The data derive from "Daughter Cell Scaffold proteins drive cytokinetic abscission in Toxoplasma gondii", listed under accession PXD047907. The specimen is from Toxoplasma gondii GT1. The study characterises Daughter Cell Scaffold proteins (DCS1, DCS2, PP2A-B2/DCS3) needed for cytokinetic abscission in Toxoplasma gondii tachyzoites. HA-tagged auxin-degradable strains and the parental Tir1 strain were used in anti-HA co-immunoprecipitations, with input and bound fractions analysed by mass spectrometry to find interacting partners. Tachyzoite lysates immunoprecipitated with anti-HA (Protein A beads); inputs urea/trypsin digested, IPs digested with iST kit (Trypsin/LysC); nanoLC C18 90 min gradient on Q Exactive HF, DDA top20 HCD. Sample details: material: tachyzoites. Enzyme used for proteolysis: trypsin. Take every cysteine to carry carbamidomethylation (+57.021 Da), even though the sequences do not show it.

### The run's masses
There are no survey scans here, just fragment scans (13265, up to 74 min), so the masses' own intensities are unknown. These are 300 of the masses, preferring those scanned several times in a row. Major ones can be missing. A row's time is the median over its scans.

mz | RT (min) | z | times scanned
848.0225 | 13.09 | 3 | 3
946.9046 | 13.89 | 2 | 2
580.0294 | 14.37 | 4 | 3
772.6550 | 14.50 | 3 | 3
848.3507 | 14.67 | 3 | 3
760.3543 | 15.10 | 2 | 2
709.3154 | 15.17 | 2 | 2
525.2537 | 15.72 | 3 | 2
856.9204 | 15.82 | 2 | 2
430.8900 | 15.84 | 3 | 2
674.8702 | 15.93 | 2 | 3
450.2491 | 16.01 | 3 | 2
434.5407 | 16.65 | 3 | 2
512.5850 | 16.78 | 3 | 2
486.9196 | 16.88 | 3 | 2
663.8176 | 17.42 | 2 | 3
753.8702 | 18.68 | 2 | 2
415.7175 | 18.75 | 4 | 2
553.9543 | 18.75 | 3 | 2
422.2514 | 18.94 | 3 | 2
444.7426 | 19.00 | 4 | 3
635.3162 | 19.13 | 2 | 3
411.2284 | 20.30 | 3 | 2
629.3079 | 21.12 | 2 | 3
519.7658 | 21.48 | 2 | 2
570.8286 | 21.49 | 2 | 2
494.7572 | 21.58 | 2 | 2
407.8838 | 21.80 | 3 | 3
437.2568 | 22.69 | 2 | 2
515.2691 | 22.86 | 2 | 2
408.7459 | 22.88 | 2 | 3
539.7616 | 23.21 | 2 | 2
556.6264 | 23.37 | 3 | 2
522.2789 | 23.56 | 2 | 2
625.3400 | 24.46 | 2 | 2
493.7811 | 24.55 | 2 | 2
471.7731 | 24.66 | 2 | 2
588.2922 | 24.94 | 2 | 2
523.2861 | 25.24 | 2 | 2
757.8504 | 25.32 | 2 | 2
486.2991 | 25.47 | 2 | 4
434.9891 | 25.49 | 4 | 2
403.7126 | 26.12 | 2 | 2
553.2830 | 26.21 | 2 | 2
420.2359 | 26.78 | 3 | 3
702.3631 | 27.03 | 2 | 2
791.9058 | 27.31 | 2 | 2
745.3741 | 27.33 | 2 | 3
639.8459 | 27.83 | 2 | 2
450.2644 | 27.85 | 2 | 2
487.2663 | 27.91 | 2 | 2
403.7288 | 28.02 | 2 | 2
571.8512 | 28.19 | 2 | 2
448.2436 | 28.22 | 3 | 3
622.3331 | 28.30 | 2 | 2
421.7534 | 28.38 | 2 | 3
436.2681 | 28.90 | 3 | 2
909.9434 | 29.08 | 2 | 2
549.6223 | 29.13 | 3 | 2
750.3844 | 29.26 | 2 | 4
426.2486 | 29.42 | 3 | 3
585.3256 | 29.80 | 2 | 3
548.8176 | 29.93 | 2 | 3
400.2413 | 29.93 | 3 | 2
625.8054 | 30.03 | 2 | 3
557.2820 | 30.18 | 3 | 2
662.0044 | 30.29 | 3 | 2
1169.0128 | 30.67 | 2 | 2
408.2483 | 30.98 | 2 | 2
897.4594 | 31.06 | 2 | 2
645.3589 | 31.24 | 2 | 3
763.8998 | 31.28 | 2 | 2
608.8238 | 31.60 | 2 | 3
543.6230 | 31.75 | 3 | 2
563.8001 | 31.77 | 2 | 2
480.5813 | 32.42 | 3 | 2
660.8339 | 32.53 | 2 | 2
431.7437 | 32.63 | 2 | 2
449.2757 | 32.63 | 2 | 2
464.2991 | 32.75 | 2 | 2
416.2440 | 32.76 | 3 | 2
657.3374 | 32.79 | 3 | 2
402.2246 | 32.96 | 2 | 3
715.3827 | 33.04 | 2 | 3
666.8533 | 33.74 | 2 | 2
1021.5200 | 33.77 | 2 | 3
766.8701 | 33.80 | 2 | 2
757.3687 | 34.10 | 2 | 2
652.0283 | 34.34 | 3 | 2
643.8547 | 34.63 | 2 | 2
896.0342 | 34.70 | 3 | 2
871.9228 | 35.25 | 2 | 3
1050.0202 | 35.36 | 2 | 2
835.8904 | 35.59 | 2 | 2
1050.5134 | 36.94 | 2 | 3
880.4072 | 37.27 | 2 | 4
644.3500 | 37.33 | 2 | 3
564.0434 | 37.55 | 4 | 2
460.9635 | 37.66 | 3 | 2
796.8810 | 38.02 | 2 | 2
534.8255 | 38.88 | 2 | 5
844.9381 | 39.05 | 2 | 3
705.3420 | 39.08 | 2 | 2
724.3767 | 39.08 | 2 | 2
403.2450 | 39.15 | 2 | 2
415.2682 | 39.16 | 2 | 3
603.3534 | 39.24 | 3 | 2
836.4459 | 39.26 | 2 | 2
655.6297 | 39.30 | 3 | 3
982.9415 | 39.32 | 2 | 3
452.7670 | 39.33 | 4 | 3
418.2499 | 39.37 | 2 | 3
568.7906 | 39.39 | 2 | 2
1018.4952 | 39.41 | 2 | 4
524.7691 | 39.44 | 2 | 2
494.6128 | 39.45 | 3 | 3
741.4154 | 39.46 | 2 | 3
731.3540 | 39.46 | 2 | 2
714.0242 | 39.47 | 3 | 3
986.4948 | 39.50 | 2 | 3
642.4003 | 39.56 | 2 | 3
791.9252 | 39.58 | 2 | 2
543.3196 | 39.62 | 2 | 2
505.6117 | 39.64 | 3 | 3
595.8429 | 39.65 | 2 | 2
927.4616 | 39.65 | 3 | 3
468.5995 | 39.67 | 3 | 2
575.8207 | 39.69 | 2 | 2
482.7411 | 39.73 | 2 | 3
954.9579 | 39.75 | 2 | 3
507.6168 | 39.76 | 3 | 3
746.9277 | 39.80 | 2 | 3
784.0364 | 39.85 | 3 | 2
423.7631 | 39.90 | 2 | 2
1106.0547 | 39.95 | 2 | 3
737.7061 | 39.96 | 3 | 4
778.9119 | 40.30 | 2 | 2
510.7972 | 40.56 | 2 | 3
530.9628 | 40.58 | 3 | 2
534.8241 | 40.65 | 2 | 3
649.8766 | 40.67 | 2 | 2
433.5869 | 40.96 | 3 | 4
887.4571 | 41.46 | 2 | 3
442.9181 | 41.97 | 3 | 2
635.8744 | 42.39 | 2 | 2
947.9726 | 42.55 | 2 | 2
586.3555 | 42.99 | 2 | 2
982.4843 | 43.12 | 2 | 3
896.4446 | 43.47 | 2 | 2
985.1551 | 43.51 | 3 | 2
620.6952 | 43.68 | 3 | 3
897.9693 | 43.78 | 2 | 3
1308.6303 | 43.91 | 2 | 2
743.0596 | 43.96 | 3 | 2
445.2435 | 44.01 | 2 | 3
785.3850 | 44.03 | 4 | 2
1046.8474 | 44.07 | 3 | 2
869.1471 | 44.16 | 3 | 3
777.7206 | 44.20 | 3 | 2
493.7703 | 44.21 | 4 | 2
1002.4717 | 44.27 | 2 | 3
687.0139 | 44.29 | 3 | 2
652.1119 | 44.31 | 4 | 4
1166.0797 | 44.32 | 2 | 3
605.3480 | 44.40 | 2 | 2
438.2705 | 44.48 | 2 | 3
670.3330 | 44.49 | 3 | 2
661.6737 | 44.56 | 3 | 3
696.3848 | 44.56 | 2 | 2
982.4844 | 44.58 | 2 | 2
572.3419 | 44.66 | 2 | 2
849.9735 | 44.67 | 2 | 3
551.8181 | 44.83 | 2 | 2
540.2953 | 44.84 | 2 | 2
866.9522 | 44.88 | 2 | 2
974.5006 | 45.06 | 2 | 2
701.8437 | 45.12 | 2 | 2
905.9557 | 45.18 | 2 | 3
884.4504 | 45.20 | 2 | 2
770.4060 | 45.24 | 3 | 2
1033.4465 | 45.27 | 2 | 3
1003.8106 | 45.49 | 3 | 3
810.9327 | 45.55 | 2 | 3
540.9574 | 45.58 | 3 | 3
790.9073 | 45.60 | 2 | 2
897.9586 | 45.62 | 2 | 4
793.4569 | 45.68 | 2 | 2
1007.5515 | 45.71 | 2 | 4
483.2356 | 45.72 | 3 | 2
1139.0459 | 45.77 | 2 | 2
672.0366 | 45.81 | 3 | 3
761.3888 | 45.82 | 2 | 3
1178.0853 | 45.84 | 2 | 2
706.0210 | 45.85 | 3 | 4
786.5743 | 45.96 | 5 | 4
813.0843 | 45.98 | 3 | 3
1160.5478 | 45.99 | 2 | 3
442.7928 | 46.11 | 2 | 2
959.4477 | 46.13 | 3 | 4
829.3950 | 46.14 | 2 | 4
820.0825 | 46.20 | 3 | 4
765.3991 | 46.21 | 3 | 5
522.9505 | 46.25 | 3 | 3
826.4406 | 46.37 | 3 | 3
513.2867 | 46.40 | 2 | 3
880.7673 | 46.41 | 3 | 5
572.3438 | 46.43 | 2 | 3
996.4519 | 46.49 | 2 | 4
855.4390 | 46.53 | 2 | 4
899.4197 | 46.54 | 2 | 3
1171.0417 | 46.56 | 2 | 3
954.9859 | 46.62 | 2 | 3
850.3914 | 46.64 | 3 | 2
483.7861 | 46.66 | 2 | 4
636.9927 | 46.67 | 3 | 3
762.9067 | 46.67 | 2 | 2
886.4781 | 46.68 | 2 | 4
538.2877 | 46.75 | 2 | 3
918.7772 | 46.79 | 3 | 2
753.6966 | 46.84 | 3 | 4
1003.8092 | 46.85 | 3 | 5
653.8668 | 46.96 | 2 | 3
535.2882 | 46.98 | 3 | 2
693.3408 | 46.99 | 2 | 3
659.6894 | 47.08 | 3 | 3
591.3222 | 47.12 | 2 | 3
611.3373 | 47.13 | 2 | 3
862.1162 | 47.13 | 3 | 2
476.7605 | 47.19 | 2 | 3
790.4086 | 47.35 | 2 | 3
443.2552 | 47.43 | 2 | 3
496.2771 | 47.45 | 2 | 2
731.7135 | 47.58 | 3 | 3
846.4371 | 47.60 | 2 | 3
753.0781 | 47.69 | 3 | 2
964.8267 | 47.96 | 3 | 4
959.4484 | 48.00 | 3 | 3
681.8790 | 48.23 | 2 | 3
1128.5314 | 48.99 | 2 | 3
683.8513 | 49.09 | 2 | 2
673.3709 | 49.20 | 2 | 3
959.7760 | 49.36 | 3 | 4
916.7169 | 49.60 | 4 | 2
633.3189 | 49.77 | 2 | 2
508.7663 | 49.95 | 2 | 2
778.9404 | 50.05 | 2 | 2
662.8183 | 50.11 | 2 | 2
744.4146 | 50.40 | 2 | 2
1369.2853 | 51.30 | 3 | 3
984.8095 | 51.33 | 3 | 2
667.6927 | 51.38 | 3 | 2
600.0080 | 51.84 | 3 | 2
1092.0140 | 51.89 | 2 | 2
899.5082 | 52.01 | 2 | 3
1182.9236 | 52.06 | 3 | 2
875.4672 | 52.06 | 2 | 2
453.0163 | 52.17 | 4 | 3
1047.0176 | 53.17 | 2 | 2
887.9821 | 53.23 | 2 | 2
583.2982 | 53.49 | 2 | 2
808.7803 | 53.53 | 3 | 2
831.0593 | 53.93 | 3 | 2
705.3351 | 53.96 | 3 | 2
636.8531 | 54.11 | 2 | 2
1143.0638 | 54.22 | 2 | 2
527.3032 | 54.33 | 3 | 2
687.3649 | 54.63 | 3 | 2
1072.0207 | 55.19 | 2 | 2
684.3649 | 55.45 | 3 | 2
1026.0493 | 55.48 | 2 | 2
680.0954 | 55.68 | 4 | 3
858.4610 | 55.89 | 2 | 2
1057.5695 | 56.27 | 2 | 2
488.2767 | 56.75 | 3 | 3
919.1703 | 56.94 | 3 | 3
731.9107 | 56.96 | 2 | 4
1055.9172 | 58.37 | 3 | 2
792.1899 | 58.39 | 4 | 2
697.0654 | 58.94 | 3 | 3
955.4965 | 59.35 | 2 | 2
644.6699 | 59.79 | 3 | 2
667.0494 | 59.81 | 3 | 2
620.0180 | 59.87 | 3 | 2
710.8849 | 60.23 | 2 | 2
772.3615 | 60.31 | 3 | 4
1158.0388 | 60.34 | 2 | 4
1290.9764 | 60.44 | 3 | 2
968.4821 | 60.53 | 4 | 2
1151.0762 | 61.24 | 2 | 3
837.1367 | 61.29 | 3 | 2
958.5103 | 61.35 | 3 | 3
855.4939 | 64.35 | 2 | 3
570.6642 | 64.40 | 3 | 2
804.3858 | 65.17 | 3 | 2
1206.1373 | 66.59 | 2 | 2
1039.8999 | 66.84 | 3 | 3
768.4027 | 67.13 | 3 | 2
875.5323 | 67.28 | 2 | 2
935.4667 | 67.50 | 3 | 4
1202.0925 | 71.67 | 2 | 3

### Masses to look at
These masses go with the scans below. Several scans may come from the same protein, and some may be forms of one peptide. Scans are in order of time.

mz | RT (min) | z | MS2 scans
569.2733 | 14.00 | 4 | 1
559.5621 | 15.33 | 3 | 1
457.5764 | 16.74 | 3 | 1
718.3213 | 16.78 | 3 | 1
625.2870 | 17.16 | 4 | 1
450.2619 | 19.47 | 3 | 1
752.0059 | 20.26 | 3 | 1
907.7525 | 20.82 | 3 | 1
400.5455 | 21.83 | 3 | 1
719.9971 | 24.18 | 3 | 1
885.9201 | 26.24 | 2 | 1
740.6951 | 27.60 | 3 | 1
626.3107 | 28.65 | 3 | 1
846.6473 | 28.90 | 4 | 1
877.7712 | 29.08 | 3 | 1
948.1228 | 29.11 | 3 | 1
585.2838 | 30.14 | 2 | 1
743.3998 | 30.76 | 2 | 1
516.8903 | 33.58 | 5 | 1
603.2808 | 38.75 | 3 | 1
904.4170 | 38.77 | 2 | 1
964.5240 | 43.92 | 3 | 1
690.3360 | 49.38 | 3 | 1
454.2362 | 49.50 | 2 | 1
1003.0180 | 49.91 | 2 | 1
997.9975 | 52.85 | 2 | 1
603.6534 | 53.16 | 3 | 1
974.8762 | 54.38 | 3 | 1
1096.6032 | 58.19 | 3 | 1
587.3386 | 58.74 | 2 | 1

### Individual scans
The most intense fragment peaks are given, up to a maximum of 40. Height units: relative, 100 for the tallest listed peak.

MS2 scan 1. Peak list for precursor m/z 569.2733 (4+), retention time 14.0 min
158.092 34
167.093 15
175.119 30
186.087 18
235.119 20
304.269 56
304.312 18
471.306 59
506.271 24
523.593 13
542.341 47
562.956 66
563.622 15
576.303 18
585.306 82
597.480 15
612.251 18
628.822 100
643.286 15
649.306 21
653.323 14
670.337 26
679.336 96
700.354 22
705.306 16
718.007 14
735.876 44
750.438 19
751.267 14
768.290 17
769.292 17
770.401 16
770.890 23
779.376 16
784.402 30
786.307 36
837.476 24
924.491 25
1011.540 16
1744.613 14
Sequence: NAQGGDSSSLTSGTSSSAHAPAKR
Confidence: 0.99
Lower-ranked matches: -
Assignments: 628.82 is y(13)++ | 679.34 is y(14)++ | 585.31 is y(12)++ | 471.31 is y(4) | 542.34 is y(5) | 735.88 is y(15)++ | 786.31 is b(9)-H2O | 158.09 is a(2) | 175.12 is y(1) | 670.34 is y(14)-H2O++ | 924.49 is y(9) | 506.27 is y(10)++ | 837.48 is y(8) | 770.89 is y(16)-NH3++ | 750.44 is y(7) | 576.30 is y(12)-H2O++ | 186.09 is b(2) | 1011.54 is y(10) | 770.40 is y(16)-H2O++

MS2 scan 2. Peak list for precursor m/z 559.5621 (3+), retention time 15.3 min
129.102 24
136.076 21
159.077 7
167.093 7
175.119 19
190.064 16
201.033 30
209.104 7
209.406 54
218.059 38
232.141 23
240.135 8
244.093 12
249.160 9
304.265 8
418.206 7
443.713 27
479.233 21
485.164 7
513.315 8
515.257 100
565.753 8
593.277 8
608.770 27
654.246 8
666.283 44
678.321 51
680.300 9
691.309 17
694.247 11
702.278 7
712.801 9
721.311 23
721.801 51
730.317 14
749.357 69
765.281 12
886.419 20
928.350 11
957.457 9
Sequence: GCQDSGDAHAYPGEGR
Confidence: 0.99
Lower-ranked matches: -
Assignments: 515.26 is y(5) | 749.36 is y(7) | 721.80 is y(14)-NH3++ | 678.32 is y(6) | 666.28 is y(13)++ | 218.06 is b(2) | 443.71 is y(8)++ | 608.77 is y(12)++ | 721.31 is y(14)-H2O++ | 232.14 is y(2) | 136.08 is immonium Y | 479.23 is y(9)++ | 886.42 is y(8) | 175.12 is y(1) | 190.06 is a(2) | 730.32 is y(14)++ | 244.09 is int QD | 957.46 is y(9) | 418.21 is y(4) | 209.10 is int AH

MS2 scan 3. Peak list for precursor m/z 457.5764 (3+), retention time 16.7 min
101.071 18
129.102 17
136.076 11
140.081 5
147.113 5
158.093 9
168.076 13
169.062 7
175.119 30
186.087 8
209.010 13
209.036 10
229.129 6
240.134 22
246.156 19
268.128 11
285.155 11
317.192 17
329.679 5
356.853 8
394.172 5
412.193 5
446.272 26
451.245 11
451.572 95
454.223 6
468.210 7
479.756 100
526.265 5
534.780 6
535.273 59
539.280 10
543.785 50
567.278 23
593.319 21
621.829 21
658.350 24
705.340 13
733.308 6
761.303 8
Sequence: QGVQGSRPDSLAR
Confidence: 0.99
Lower-ranked matches: -
Assignments: 479.76 is y(9)++ | 451.57 is precursor-H2O+++ | 535.27 is y(10)-NH3++ | 543.79 is y(10)++ | 175.12 is y(1) | 446.27 is y(4) | 658.35 is y(6) | 621.83 is y(12)++ | 593.32 is y(11)++ | 246.16 is y(2) | 101.07 is a(1) | 168.08 is b(2)-H2O | 268.13 is b(3)-NH3 | 451.25 is y(8)++ | 285.16 is b(3) | 158.09 is a(2) | 186.09 is b(2) | 169.06 is b(2)-NH3 | 534.78 is y(10)-H2O++ | 454.22 is b(9)-H2O++ | 229.13 is y(2)-NH3 | 329.68 is y(6)++

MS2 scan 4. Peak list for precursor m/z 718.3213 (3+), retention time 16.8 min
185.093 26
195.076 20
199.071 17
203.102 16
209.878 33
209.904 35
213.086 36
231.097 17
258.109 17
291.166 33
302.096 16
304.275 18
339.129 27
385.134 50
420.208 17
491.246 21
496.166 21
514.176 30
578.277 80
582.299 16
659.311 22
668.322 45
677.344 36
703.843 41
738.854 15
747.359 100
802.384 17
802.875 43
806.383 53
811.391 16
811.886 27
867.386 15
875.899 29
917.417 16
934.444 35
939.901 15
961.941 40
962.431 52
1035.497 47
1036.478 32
Sequence: ETGDEQSAGDKTQEVSAEGSK
Confidence: 0.99
Lower-ranked matches: -
Assignments: 747.36 is y(15)++ | 578.28 is y(6) | 806.38 is y(8) | 385.13 is b(4)-H2O | 1035.50 is y(10) | 668.32 is y(13)++ | 802.88 is y(16)-NH3++ | 703.84 is y(14)++ | 961.94 is y(19)++ | 213.09 is b(2)-H2O | 677.34 is y(7) | 934.44 is y(9) | 291.17 is y(3) | 514.18 is b(5)-H2O | 875.90 is y(17)++ | 811.89 is y(16)++ isotope | 659.31 is y(13)-H2O++ | 491.25 is y(5) | 258.11 is int EQ | 231.10 is b(2) | 802.38 is y(16)-H2O++ | 420.21 is y(4) | 302.10 is int GDE | 582.30 is y(11)++ | 917.42 is y(9)-NH3 | 203.10 is a(2) | 811.39 is y(16)++ | 738.85 is y(15)-NH3++ | 867.39 is b(17)++

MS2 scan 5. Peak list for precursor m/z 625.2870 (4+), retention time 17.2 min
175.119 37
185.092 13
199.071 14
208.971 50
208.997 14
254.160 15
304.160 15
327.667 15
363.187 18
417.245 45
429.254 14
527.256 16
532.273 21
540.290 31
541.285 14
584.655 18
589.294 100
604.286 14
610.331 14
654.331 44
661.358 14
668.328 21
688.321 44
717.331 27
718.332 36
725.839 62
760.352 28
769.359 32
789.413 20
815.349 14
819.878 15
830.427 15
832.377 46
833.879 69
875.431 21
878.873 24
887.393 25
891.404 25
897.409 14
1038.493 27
Sequence: RPTGQNAGDRPGQDSENEGDLER
Confidence: 0.99
Lower-ranked matches: -
Assignments: 589.29 is y(5) | 833.88 is b(16)++ | 725.84 is b(14)++ | 832.38 is y(7) | 417.25 is y(3) | 654.33 is b(6) | 175.12 is y(1) | 718.33 is y(6) | 769.36 is b(15)++ | 540.29 is b(5) | 760.35 is b(15)-H2O++ | 717.33 is b(14)-NH3++ | 887.39 is y(16)++ | 878.87 is y(16)-NH3++ | 532.27 is y(4) | 668.33 is b(13)++ | 363.19 is b(7)++ | 527.26 is b(10)++ | 254.16 is b(2) | 327.67 is b(6)++ | 304.16 is y(2) | 815.35 is y(7)-NH3 | 897.41 is b(9)

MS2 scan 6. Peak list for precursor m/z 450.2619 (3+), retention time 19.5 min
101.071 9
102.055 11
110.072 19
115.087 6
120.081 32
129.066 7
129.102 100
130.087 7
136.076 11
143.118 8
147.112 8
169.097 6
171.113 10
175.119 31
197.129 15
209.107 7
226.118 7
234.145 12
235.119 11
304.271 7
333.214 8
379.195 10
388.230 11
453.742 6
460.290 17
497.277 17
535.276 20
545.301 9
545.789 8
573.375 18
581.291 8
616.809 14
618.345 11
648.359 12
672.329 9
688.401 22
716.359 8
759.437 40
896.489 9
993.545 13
Sequence: LKNPHADIATIR
Confidence: 0.99
Lower-ranked matches: -
Assignments: 759.44 is y(7) | 175.12 is y(1) | 688.40 is y(6) | 110.07 is immonium H | 573.38 is y(5) | 460.29 is y(4) | 497.28 is y(9)++ | 993.55 is y(9) | 618.35 is y(11)++ | 896.49 is y(8) | 545.30 is y(10)-H2O++ | 545.79 is y(10)-NH3++

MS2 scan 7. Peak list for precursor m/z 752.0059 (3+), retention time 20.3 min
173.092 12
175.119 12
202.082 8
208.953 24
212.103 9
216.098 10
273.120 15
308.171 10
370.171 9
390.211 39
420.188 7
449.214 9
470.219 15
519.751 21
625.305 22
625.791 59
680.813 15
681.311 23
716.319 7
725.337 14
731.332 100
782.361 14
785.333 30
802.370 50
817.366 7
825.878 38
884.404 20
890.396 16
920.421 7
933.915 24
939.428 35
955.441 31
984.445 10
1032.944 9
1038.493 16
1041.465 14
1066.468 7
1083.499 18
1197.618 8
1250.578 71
Sequence: ATGGTSESNAQPDVHAPEDGASR
Confidence: 0.99
Lower-ranked matches: -
Assignments: 731.33 is y(7) | 1250.58 is y(12) | 625.79 is y(12)++ | 802.37 is y(8) | 390.21 is y(4) | 825.88 is y(16)++ | 939.43 is y(9) | 933.92 is y(18)++ | 681.31 is y(13)-NH3++ | 519.75 is y(10)++ | 890.40 is y(17)++ | 1038.49 is y(10) | 680.81 is y(13)-H2O++ | 273.12 is int SNA | 470.22 is y(9)++ | 725.34 is y(14)++ | 782.36 is y(15)++ | 1041.47 is y(21)++ | 173.09 is b(2) | 175.12 is y(1) | 308.17 is int VHA | 984.45 is y(19)++ | 216.10 is int TGG | 1032.94 is y(21)-NH3++ | 370.17 is b(5)-H2O | 212.10 is b(3)-H2O | 449.21 is int PDVH | 202.08 is int SN | 817.37 is y(16)-NH3++

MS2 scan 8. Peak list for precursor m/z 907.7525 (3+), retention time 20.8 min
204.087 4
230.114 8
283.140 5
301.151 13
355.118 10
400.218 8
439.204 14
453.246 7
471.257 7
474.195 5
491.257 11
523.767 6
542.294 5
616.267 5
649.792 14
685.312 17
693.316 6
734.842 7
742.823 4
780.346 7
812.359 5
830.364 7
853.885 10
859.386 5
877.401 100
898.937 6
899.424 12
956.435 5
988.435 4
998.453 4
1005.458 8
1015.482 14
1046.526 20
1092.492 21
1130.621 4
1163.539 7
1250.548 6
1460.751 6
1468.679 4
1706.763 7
Sequence: SAAAVAASSNNAPAGGSSSASQPSSDSSAAR
Confidence: 0.90
Lower-ranked matches: -
Assignments: 877.40 is y(9) | 1092.49 is y(11) | 439.20 is y(9)++ | 1015.48 is b(12) | 301.15 is b(4) | 491.26 is y(5) | 853.89 is y(19)++ | 400.22 is b(5) | 1005.46 is y(10) | 230.11 is b(3) | 1163.54 is y(12) | 453.25 is b(6)-H2O | 1706.76 is y(19) | 471.26 is b(6) | 780.35 is y(8) | 693.32 is y(7) | 283.14 is b(4)-H2O | 859.39 is y(9)-H2O | 542.29 is b(7) | 988.44 is y(10)-NH3 | 998.45 is b(12)-NH3

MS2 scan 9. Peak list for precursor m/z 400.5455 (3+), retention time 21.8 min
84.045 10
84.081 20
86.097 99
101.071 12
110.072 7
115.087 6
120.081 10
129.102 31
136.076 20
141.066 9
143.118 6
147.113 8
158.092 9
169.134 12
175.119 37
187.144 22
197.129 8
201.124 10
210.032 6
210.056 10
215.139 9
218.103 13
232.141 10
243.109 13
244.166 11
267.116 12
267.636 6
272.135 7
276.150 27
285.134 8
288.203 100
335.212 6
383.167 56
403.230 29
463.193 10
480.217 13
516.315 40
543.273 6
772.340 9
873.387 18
Sequence: unidentified

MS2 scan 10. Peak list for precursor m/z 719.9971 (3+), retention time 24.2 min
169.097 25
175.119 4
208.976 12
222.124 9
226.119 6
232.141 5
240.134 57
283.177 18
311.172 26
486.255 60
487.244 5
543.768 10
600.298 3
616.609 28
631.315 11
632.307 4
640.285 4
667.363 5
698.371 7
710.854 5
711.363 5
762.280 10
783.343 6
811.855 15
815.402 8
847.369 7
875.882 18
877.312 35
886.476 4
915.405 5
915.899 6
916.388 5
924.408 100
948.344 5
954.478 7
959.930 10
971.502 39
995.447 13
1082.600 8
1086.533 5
Sequence: APAAPGAGGFCDDPSRPASSGGR
Confidence: 0.99
Lower-ranked matches: -
Assignments: 924.41 is y(19)++ | 486.26 is y(10)++ | 240.13 is b(3) | 971.50 is y(10) | 311.17 is b(4) | 169.10 is b(2) | 283.18 is a(4) | 875.88 is y(18)++ | 811.86 is y(16)++ | 995.45 is y(21)++ | 631.32 is y(7) | 543.77 is y(11)++ | 959.93 is y(20)++ | 222.12 is b(3)-H2O | 847.37 is y(17)++ | 954.48 is y(10)-NH3 | 915.90 is y(19)-NH3++ | 783.34 is y(15)++ | 226.12 is int APG | 1086.53 is y(11) | 232.14 is y(2) | 915.41 is y(19)-H2O++ | 640.29 is y(20)+++ | 175.12 is y(1)

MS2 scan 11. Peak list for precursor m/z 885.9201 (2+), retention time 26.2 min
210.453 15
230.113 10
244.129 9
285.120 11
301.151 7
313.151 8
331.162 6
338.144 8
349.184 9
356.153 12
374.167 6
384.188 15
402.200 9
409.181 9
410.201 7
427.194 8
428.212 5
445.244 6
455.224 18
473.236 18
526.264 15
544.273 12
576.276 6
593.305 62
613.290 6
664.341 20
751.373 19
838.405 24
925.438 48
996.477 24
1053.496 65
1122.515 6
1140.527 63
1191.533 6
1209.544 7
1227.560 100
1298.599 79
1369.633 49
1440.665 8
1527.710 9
Sequence: SGVSAAASSGASSSAPFSSR
Confidence: 0.99
Lower-ranked matches: -
Assignments: 1227.56 is y(13) | 1298.60 is y(14) | 1053.50 is y(11) | 1140.53 is y(12) | 593.31 is y(5) | 1369.63 is y(15) | 925.44 is y(9) | 838.41 is y(8) | 996.48 is y(10) | 664.34 is y(6) | 751.37 is y(7) | 455.22 is b(6)-H2O | 473.24 is b(6) | 526.26 is b(7)-H2O | 384.19 is b(5)-H2O | 544.27 is b(7) | 230.11 is int SAA | 402.20 is b(5) | 244.13 is b(3) | 1527.71 is y(17) | 349.18 is y(3) | 1440.67 is y(16) | 313.15 is b(4)-H2O | 1209.54 is y(13)-H2O | 301.15 is int SAAA | 331.16 is b(4) | 576.28 is y(5)-NH3 | 1122.52 is y(12)-H2O | 445.24 is a(6) | 613.29 is b(8)-H2O

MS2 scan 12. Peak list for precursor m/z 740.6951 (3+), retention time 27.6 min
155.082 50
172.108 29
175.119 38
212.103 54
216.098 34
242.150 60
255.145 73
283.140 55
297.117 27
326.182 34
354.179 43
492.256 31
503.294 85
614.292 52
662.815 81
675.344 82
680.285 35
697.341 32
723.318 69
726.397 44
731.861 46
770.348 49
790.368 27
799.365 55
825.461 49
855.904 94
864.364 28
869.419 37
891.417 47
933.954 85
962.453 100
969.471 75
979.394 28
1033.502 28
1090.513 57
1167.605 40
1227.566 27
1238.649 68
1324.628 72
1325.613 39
Sequence: GPGAAGVLGDTPHQATDGDGAVTR
Confidence: 0.99
Lower-ranked matches: -
Assignments: 962.45 is y(10) | 855.90 is y(17)++ | 503.29 is y(5) | 933.95 is y(19)++ | 675.34 is y(7) | 662.82 is y(13)++ | 969.47 is y(20)++ | 255.15 is a(4) | 1324.63 is y(13) | 1090.51 is y(11) | 283.14 is b(4) | 799.37 is y(16)++ | 212.10 is b(3) | 614.29 is y(12)++ | 155.08 is b(2) | 891.42 is y(9) | 354.18 is b(5) | 175.12 is y(1) | 326.18 is a(5) | 492.26 is b(7)-H2O | 1033.50 is y(22)++ | 1227.57 is y(12) | 790.37 is y(8)

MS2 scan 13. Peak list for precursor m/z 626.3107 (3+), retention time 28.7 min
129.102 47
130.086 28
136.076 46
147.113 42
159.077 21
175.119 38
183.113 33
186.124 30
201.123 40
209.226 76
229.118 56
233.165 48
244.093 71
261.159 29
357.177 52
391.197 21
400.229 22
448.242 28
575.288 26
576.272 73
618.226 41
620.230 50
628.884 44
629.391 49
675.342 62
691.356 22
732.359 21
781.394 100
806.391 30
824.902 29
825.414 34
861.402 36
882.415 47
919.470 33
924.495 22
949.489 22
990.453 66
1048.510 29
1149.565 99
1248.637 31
Sequence: IDANNTVTELDKDTAEK
Confidence: 0.99
Lower-ranked matches: -
Assignments: 1149.57 is y(10) | 675.34 is y(12)++ | 229.12 is b(2) | 882.42 is y(16)++ | 129.10 is y(1)-H2O | 147.11 is y(1) | 201.12 is a(2) | 919.47 is y(8) | 1248.64 is y(11) | 806.39 is y(7) | 1048.51 is y(9) | 824.90 is y(15)++ | 448.24 is y(4) | 130.09 is y(1)-NH3 | 575.29 is y(10)++ | 691.36 is y(6) | 732.36 is y(13)++

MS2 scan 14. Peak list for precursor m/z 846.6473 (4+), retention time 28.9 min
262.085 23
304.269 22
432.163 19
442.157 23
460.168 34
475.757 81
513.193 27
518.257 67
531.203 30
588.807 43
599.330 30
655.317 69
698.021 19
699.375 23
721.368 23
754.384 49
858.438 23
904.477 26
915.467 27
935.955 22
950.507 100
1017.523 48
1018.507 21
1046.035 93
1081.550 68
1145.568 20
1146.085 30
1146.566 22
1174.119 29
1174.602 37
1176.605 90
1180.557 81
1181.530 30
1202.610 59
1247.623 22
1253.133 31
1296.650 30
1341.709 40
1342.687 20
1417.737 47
Sequence: SDEGAATCSTGGGAAGPEGPHVGLAPEPVVHGAAGDK
Confidence: 0.90
Lower-ranked matches: -
Assignments: 950.51 is y(10) | 1046.04 is y(22)++ | 1176.61 is y(12) | 475.76 is y(10)++ | 655.32 is y(7) | 1081.55 is y(23)++ | 518.26 is y(6) | 1202.61 is y(27)++ | 754.38 is y(8) | 1017.52 is y(21)++ | 1417.74 is y(15) | 588.81 is y(12)++ | 460.17 is b(5) | 1253.13 is y(28)++ | 531.20 is b(6) | 1296.65 is y(29)++ | 513.19 is b(6)-H2O | 904.48 is y(19)++ | 262.09 is int TC | 721.37 is y(23)+++ | 442.16 is b(5)-H2O | 1247.62 is y(13) | 1145.57 is y(25)++ | 1342.69 is y(14)-H2O

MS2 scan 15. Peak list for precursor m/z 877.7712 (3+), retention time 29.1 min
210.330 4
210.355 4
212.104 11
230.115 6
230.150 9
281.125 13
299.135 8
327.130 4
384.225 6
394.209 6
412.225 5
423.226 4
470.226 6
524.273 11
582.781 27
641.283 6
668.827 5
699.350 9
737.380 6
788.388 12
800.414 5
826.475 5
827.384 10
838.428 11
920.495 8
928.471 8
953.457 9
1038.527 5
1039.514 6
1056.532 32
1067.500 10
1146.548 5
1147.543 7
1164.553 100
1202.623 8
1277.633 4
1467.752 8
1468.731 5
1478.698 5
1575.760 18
Sequence: TKPTAAETQQPGGSLPNDTNVTFEK
Confidence: 0.99
Lower-ranked matches: -
Assignments: 1164.55 is y(10) | 1056.53 is b(10) | 582.78 is y(10)++ | 1575.76 is y(15) | 788.39 is y(15)++ | 838.43 is y(7) | 524.27 is y(4) | 212.10 is int PN | 1067.50 is y(9) | 953.46 is y(8) | 230.15 is b(2) | 928.47 is b(9) | 299.14 is int PGGS | 1467.75 is b(15) | 1147.54 is y(10)-NH3 | 1039.51 is b(10)-NH3 | 737.38 is y(6) | 230.12 is int TQ | 470.23 is int PTAAE | 668.83 is b(14)-H2O++ | 1478.70 is y(14) | 1038.53 is b(10)-H2O | 1146.55 is y(10)-H2O | 800.41 is b(8) | 423.23 is y(3) | 1277.63 is y(11) | 327.13 is int PND

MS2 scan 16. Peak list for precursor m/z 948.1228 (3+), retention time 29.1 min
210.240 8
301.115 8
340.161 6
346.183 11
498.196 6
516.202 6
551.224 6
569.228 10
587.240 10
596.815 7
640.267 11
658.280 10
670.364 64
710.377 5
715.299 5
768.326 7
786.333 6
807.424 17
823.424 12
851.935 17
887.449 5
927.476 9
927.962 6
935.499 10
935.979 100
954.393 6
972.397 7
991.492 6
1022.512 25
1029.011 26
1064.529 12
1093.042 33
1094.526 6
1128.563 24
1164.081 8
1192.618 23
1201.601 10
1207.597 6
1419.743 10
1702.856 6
Sequence: GAAGGDSAAGAGEPAGPEGGIGISGAHPQVGNR
Confidence: 0.99
Lower-ranked matches: -
Assignments: 935.98 is y(20)++ | 670.36 is y(6) | 1093.04 is y(24)++ | 1029.01 is y(22)++ | 1022.51 is y(10) | 1128.56 is y(25)++ | 1192.62 is y(12) | 807.42 is y(7) | 851.94 is y(18)++ | 1064.53 is y(23)++ | 823.42 is y(17)++ | 640.27 is b(9)-H2O | 346.18 is y(3) | 569.23 is b(8)-H2O | 1419.74 is y(15) | 587.24 is b(8) | 658.28 is b(9) | 927.48 is y(20)-NH3++ | 301.12 is int AGGD | 1164.08 is y(26)++ | 768.33 is b(11)-H2O | 972.40 is b(13) | 596.82 is y(12)++ | 991.49 is y(21)-H2O++ | 1207.60 is y(27)++ | 954.39 is b(13)-H2O | 1702.86 is y(18) | 498.20 is b(7)-H2O | 516.20 is b(7) | 786.33 is b(11) | 715.30 is b(10) | 887.45 is y(19)++ | 710.38 is y(15)++

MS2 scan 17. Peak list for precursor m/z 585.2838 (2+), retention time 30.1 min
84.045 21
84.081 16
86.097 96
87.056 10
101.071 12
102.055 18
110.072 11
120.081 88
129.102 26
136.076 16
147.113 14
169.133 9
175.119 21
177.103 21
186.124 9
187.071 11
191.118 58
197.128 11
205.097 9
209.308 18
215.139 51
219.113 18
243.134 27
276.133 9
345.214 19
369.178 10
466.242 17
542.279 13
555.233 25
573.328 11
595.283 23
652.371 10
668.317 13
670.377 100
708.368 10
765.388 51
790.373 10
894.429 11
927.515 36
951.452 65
Sequence: AFGEGLEYQR
Confidence: 0.99
Lower-ranked matches: -
Assignments: 86.10 is immonium L/I | 120.08 is immonium F | 951.45 is y(8) | 191.12 is a(2) | 215.14 is int LE-CO | 765.39 is y(6) | 243.13 is int LE | 595.28 is y(4) | 175.12 is y(1) | 177.10 is int FG-CO | 84.05 is immonium E-H2O | 102.06 is immonium E | 219.11 is b(2) | 466.24 is y(3) | 136.08 is immonium Y | 101.07 is immonium Q | 187.07 is int GE | 894.43 is y(7) | 708.37 is y(5) | 276.13 is b(3) | 205.10 is int FG

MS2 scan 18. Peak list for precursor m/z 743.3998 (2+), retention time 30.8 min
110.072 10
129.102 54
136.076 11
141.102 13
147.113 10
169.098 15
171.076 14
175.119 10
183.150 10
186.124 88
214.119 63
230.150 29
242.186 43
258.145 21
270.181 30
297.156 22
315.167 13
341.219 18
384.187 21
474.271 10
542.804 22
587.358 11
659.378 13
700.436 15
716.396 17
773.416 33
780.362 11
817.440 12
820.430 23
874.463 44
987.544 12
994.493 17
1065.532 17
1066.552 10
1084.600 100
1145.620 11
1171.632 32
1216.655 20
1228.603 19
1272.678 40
Sequence: NVTSPLTGGPQSLSK
Confidence: 0.99
Lower-ranked matches: -
Assignments: 1084.60 is y(11) | 186.12 is a(2) | 214.12 is b(2) | 129.10 is y(1)-H2O | 874.46 is y(9) | 1272.68 is y(13) | 773.42 is y(8) | 1171.63 is y(12) | 542.80 is y(11)++ | 297.16 is b(3)-H2O | 384.19 is b(4)-H2O | 716.40 is y(7) | 315.17 is b(3) | 659.38 is y(6) | 987.54 is y(10) | 147.11 is y(1)

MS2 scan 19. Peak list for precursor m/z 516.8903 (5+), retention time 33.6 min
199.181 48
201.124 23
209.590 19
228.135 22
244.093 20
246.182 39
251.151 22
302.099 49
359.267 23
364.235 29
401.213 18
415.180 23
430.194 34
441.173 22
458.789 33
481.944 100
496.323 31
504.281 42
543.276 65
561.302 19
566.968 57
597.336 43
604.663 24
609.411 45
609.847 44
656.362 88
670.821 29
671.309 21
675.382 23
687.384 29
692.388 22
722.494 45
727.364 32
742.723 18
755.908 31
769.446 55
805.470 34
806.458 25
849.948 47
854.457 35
Sequence: ILKDADLISTHDVQDGHIIHLVK
Confidence: 0.99
Lower-ranked matches: -
Assignments: 656.36 is b(6) | 566.97 is y(15)+++ | 769.45 is b(7) | 302.10 is int DAD | 199.18 is a(2) | 849.95 is y(15)++ | 722.49 is y(6) | 609.41 is y(5) | 504.28 is y(13)+++ | 246.18 is y(2) | 430.19 is int KDAD | 458.79 is y(8)++ | 496.32 is y(4) | 755.91 is y(13)++ | 364.24 is int HII | 687.38 is y(12)++ | 604.66 is y(16)+++ | 415.18 is int DADL | 201.12 is int IS | 359.27 is y(3) | 228.14 is int VQ | 251.15 is int HI | 441.17 is int STHD | 244.09 is int QD | 742.72 is y(20)+++

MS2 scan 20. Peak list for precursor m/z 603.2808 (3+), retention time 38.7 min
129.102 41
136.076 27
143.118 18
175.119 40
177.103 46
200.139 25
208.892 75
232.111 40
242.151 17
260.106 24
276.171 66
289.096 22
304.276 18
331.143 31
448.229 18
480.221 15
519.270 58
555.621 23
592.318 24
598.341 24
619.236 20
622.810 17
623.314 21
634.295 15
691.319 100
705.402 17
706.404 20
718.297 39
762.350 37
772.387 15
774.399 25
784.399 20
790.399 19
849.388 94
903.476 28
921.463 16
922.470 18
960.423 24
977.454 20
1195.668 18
Sequence: VCAVCGALQSAGDALCR
Confidence: 0.99
Lower-ranked matches: -
Assignments: 691.32 is y(6) | 849.39 is y(8) | 519.27 is y(4) | 232.11 is a(2) | 175.12 is y(1) | 718.30 is b(7) | 762.35 is y(7) | 331.14 is b(3) | 960.42 is y(9)-NH3 | 260.11 is b(2) | 289.10 is int CGA | 977.45 is y(9) | 448.23 is y(3) | 242.15 is int LQ | 480.22 is y(9)-H2O++ | 634.30 is y(5)

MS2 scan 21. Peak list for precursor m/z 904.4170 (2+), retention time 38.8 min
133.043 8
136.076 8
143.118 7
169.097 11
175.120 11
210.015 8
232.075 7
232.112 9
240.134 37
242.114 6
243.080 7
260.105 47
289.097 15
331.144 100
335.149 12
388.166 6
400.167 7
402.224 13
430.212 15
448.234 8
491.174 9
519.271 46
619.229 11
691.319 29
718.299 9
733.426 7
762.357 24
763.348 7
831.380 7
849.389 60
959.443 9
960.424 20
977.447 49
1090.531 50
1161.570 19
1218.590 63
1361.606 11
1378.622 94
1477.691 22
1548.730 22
The same neutral mass as scan 20, at another charge and at about the same time. Recurring here: scan 20's b(7), y(1), y(3), y(4), y(6), y(7), y(8) and y(9).
Sequence: VCAVCGALQSAGDALCR
Confidence: 0.99
Lower-ranked matches: -
Assignments: 331.14 is b(3) | 1378.62 is y(13) | 1218.59 is y(12) | 849.39 is y(8) | 1090.53 is y(10) | 977.45 is y(9) | 260.11 is b(2) | 519.27 is y(4) | 691.32 is y(6) | 762.36 is y(7) | 1477.69 is y(14) | 1548.73 is y(15) | 960.42 is y(9)-NH3 | 1161.57 is y(11) | 430.21 is b(4) | 289.10 is int CGA | 335.15 is y(2) | 175.12 is y(1) | 1361.61 is y(13)-NH3 | 232.11 is a(2) | 718.30 is b(7) | 491.17 is int CAVC | 959.44 is b(9) | 448.23 is y(3) | 133.04 is immonium C(cam) | 831.38 is b(8) | 232.08 is int CA | 388.17 is int AVCG

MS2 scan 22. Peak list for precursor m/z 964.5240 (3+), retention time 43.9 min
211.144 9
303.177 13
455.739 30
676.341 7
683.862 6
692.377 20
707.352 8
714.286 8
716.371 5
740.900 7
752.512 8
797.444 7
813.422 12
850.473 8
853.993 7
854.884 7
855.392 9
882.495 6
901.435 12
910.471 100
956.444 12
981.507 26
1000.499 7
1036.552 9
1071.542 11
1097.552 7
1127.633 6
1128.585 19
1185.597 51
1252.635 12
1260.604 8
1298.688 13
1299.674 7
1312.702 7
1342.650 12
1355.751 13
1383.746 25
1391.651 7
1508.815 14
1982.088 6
Sequence: GGPGGPQRPPLIANAPLLGFAPPAGGIDAGR
Confidence: 0.90
Lower-ranked matches: -
Assignments: 910.47 is y(10) | 1185.60 is y(13) | 455.74 is y(10)++ | 981.51 is y(11) | 1383.75 is b(15) | 692.38 is b(15)++ | 1128.59 is y(12) | 1508.82 is y(16) | 1298.69 is y(14) | 303.18 is y(3) | 1355.75 is a(15) | 813.42 is y(9) | 211.14 is int PL | 707.35 is b(8) | 797.44 is b(17)++ | 1312.70 is b(14) | 740.90 is b(16)++ | 853.99 is b(18)++ | 1982.09 is b(21) | 882.50 is b(19)++ | 683.86 is b(15)-NH3++ | 1127.63 is b(12) | 716.37 is y(8)

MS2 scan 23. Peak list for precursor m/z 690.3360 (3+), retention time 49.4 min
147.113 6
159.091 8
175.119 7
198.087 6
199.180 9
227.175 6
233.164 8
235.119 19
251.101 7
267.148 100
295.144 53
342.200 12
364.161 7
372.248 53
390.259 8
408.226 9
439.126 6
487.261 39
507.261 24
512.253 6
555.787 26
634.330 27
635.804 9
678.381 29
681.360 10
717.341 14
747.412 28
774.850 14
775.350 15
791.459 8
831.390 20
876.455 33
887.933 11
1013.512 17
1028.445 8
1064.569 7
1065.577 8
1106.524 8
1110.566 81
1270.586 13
Sequence: FFLLDYCPHELFPNTR
Confidence: 0.99
Lower-ranked matches: -
Assignments: 267.15 is a(2) | 1110.57 is y(9) | 295.14 is b(2) | 487.26 is y(4) | 876.46 is y(7) | 747.41 is y(6) | 634.33 is y(5) | 555.79 is y(9)++ | 507.26 is y(8)++ | 831.39 is y(13)++ | 235.12 is int PH | 1013.51 is y(8) | 775.35 is y(12)++ isotope | 774.85 is y(12)++ | 717.34 is y(11)++ | 1270.59 is y(10) | 342.20 is int LLD | 887.93 is y(14)++ | 199.18 is int LL-CO | 635.80 is y(10)++ | 408.23 is b(3) | 175.12 is y(1) | 364.16 is int PHE | 227.18 is int LL | 439.13 is int DYC

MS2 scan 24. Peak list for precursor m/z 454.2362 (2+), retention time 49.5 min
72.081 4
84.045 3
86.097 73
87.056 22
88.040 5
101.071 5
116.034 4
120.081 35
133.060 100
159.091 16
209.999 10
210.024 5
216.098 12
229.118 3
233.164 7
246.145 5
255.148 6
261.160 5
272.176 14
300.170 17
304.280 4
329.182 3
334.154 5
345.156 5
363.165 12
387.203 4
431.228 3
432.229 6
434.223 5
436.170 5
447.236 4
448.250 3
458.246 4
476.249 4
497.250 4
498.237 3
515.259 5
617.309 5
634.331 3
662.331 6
Sequence: WLSQFLN
Confidence: 0.95
Lower-ranked matches: -
Assignments: 133.06 is y(1) | 86.10 is immonium L/I | 120.08 is immonium F | 87.06 is immonium N | 300.17 is b(2) | 159.09 is immonium W | 272.18 is a(2) | 363.17 is int SQF | 216.10 is int SQ | 233.16 is int FL-CO | 662.33 is b(5) | 515.26 is b(4) | 246.15 is y(2) | 101.07 is immonium Q | 261.16 is int FL | 345.16 is int SQF-H2O | 387.20 is b(3) | 497.25 is b(4)-H2O | 476.25 is int LSQF | 116.03 is y(1)-NH3 | 229.12 is y(2)-NH3 | 634.33 is a(5) | 84.05 is immonium Q-NH3 | 498.24 is b(4)-NH3 | 329.18 is int LSQ

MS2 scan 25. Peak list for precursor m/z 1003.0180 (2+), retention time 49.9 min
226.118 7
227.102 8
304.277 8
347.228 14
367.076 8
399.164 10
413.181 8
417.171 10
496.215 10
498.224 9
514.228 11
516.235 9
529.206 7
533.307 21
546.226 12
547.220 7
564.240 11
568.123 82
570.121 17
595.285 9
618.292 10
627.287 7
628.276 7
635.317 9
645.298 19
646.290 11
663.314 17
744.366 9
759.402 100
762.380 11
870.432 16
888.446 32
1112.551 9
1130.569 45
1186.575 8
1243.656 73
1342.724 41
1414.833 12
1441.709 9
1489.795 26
Sequence: VSGGSQFVLELEPEWTVK
Confidence: 0.90
Lower-ranked matches: -
Assignments: 759.40 is y(6) | 1243.66 is y(10) | 1130.57 is y(9) | 1342.72 is y(11) | 888.45 is y(7) | 1489.80 is y(12) | 533.31 is y(4) | 645.30 is b(7)-H2O | 663.31 is b(7) | 870.43 is y(7)-H2O | 347.23 is y(3) | 762.38 is b(8) | 514.23 is int PEWT | 635.32 is a(7) | 744.37 is b(8)-H2O | 413.18 is int PEW | 227.10 is int EP | 226.12 is b(3)-H2O

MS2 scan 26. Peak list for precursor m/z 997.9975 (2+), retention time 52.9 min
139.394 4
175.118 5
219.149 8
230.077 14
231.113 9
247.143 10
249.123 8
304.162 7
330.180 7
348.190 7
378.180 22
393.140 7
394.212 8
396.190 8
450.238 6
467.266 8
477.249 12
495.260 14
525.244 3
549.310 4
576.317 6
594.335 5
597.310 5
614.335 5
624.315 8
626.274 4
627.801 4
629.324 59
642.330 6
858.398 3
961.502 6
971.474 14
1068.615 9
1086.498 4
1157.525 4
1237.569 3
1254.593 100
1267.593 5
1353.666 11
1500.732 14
Sequence: FTFVFVPADINDPVEER
Confidence: 0.99
Lower-ranked matches: -
Assignments: 1254.59 is y(11) | 629.32 is y(5) | 378.18 is b(3)-H2O | 1500.73 is y(13) | 971.47 is y(8) | 230.08 is int ND | 495.26 is b(4) | 477.25 is b(4)-H2O | 1353.67 is y(12) | 247.14 is int FV | 231.11 is b(2)-H2O | 624.32 is b(5)-H2O | 394.21 is int FVF | 396.19 is b(3) | 467.27 is a(4) | 219.15 is int FV-CO | 249.12 is b(2) | 304.16 is y(2) | 330.18 is int TFV-H2O | 348.19 is int TFV | 642.33 is b(5) | 175.12 is y(1) | 614.34 is a(5) | 626.27 is int PADIND | 627.80 is y(11)++ | 1086.50 is y(9) | 1157.53 is y(10) | 1237.57 is y(11)-NH3 | 858.40 is y(7)

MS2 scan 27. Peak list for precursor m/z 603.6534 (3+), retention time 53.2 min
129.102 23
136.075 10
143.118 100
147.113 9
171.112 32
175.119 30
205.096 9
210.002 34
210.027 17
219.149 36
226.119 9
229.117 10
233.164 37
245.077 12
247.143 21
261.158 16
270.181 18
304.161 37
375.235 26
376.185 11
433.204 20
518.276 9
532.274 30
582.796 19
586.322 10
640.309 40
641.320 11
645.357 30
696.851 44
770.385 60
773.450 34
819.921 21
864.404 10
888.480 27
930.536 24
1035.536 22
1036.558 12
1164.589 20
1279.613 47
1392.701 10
Sequence: GIVFIDEFDKLVEER
Confidence: 0.99
Lower-ranked matches: -
Assignments: 143.12 is a(2) | 770.39 is y(12)++ | 1279.61 is y(10) | 696.85 is y(11)++ | 640.31 is y(10)++ | 304.16 is y(2) | 233.16 is int FI-CO | 219.15 is int VF-CO | 773.45 is y(6) | 171.11 is b(2) | 532.27 is y(4) | 645.36 is b(6) | 175.12 is y(1) | 888.48 is y(7) | 1035.54 is y(8) | 819.92 is y(13)++ | 247.14 is int VF | 433.20 is y(3) | 1164.59 is b(10) | 582.80 is b(10)++ | 270.18 is b(3) | 261.16 is int FI | 245.08 is int DE | 376.19 is int FID | 229.12 is int ID | 1392.70 is y(11) | 518.28 is y(8)++

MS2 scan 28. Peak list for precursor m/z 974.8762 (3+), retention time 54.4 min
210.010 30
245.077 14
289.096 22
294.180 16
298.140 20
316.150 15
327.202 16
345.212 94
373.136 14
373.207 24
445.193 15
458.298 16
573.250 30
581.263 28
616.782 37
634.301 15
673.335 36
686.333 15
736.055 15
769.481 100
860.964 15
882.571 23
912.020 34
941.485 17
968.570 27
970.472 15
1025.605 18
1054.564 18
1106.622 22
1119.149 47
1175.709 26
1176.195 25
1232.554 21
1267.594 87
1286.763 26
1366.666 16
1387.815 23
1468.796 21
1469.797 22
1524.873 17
Sequence: LSDEQLSTLIGIQHTYQIIPLTLPTK
Confidence: 0.99
Lower-ranked matches: -
Assignments: 769.48 is y(7) | 345.21 is y(3) | 1119.15 is y(20)++ | 912.02 is y(16)++ | 573.25 is b(5) | 968.57 is y(17)++ | 1286.76 is y(11) | 882.57 is y(8) | 1387.82 is y(12) | 298.14 is b(3)-H2O | 1524.87 is y(13) | 458.30 is y(4) | 327.20 is y(3)-H2O | 970.47 is b(9)-NH3 | 686.33 is b(6) | 316.15 is b(3) | 445.19 is b(4) | 245.08 is int DE | 373.14 is int DEQ

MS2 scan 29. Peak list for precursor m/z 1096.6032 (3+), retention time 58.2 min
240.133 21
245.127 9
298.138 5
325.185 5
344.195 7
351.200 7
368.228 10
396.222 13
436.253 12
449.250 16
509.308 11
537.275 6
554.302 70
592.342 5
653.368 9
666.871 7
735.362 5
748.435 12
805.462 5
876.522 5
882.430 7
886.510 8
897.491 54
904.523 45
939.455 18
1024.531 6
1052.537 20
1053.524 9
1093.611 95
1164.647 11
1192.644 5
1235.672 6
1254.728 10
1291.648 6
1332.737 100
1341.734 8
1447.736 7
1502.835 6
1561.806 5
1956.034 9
Sequence: GGPLAPVGVGVPGPVSPEAFGLPAAPVPFVPPAGGR
Confidence: 0.90
Lower-ranked matches: -
Assignments: 1332.74 is y(14) | 1093.61 is y(11) | 554.30 is y(6) | 897.49 is y(9) | 904.52 is b(11) | 240.13 is int PAA | 449.25 is y(9)++ | 396.22 is b(5) | 748.44 is b(9) | 436.25 is int PAAPV | 509.31 is int PVGVGV | 1164.65 is y(12) | 1254.73 is b(15) | 368.23 is a(5) | 245.13 is int PF | 1956.03 is b(22) | 653.37 is y(7) | 1341.73 is b(16) | 886.51 is b(11)-H2O | 666.87 is y(14)++ | 344.20 is int VPF | 351.20 is int VPGP | 537.28 is y(6)-NH3 | 1235.67 is y(13) | 1502.84 is y(16) | 298.14 is int PEA | 876.52 is a(11) | 805.46 is b(10) | 592.34 is b(7) | 1192.64 is y(25)++ | 325.19 is b(4)

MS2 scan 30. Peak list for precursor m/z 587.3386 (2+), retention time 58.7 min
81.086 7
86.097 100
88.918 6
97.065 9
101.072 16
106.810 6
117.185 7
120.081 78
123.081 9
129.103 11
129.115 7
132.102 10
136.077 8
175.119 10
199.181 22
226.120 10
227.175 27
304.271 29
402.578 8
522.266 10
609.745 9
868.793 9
Sequence: no peptide assigned

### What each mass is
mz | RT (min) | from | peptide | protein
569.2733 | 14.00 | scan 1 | NAQGGDSSSLTSGTSSSAHAPAKR | DEAD/DEAH box helicase domain-containing protein (S7WAS8)
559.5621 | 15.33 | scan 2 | GCQDSGDAHAYPGEGR | Uncharacterized protein (S7USI3)
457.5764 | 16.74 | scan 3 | QGVQGSRPDSLAR | Uncharacterized protein (S7USI3)
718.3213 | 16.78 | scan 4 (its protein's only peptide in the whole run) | ETGDEQSAGDKTQEVSAEGSK | Transmembrane protein (S7V4C7) (rests on one peptide)
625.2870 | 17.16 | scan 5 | RPTGQNAGDRPGQDSENEGDLER | Uncharacterized protein (S7USI3)
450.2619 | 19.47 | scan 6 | LKNPHADIATIR | Putative alternative splicing type 3 and (S7UKQ1)
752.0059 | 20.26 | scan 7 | ATGGTSESNAQPDVHAPEDGASR | Uncharacterized protein (S7USI3)
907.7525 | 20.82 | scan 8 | SAAAVAASSNNAPAGGSSSASQPSSDSSAAR | Ubiquitin family protein (S7UWA0)
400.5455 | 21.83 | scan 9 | unknown | -
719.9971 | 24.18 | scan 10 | APAAPGAGGFCDDPSRPASSGGR | Uncharacterized protein (S7USI3)
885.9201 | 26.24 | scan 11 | SGVSAAASSGASSSAPFSSR | Uncharacterized protein (S7USI3)
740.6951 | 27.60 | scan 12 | GPGAAGVLGDTPHQATDGDGAVTR | Uncharacterized protein (S7USI3)
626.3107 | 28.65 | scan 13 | IDANNTVTELDKDTAEK | Putative alternative splicing type 3 and (S7UKQ1)
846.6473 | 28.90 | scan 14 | SDEGAATCSTGGGAAGPEGPHVGLAPEPVVHGAAGDK | Uncharacterized protein (S7USI3)
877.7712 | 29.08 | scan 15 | TKPTAAETQQPGGSLPNDTNVTFEK | Uncharacterized protein (S7USI3)
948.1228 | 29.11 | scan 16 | GAAGGDSAAGAGEPAGPEGGIGISGAHPQVGNR | Uncharacterized protein (S7USI3)
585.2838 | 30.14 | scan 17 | AFGEGLEYQR | Thioredoxin domain-containing protein (S7WA21)
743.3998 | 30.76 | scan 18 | NVTSPLTGGPQSLSK | Uncharacterized protein (S7USI3)
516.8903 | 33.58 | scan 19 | ILKDADLISTHDVQDGHIIHLVK | Ubiquitin family protein (S7UWA0)
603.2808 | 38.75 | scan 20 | VCAVCGALQSAGDALCR | Putative alternative splicing type 3 and (S7UKQ1)
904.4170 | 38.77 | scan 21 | VCAVCGALQSAGDALCR | Putative alternative splicing type 3 and (S7UKQ1)
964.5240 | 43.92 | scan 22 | GGPGGPQRPPLIANAPLLGFAPPAGGIDAGR | Uncharacterized protein (S7USI3)
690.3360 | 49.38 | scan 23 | FFLLDYCPHELFPNTR | Putative alternative splicing type 3 and (S7UKQ1)
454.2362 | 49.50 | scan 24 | WLSQFLN | Putative small GTP-binding protein sar1 (A0A125YHQ9)
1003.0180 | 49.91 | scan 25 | VSGGSQFVLELEPEWTVK | Ubiquitin family protein (S7UWA0)
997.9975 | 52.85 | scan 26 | FTFVFVPADINDPVEER | MYND finger domain-containing protein (S7W257)
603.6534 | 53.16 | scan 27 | GIVFIDEFDKLVEER | Putative ATP-dependent hsl protease ATP-binding subunit hslU (S7UKN3)
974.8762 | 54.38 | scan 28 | LSDEQLSTLIGIQHTYQIIPLTLPTK | MYND finger domain-containing protein (S7W257)
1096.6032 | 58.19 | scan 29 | GGPLAPVGVGVPGPVSPEAFGLPAAPVPFVPPAGGR | Putative ATP-dependent hsl protease ATP-binding subunit hslU (S7UKN3)
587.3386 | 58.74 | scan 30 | unknown | -

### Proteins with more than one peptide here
- Scans 2, 3, 5, 7, 10, 11, 12, 14, 15, 16, 18 and 22: 12 peptides of Uncharacterized protein (TGGT1_313270, S7USI3). These scans cover residues 167-191, 276-295, 901-913, 963-985, 1219-1241, 1292-1322, 1484-1520, 1523-1546, 1576-1608, 1822-1844, 2219-2234 and 2584-2598 of its 2799 residues.
- Scans 6, 13, 20, 21 and 23: 4 peptides of Putative alternative splicing type 3 and (TGGT1_210980, S7UKQ1). These scans cover residues 37-52, 109-125, 169-180 and 186-202 of its 554 residues.
- Scans 8, 19 and 25: 3 peptides of Ubiquitin family protein (TGGT1_223680, S7UWA0). These scans cover residues 10-27 and 52-105 of its 399 residues.
- Scans 26 and 28: 2 peptides of MYND finger domain-containing protein (TGGT1_310850, S7W257). These scans cover residues 11-27 and 69-94 of its 253 residues.
- Scans 27 and 29: 2 peptides of Putative ATP-dependent hsl protease ATP-binding subunit hslU (TGGT1_210730, S7UKN3). These scans cover residues 371-406 and 477-491 of its 672 residues.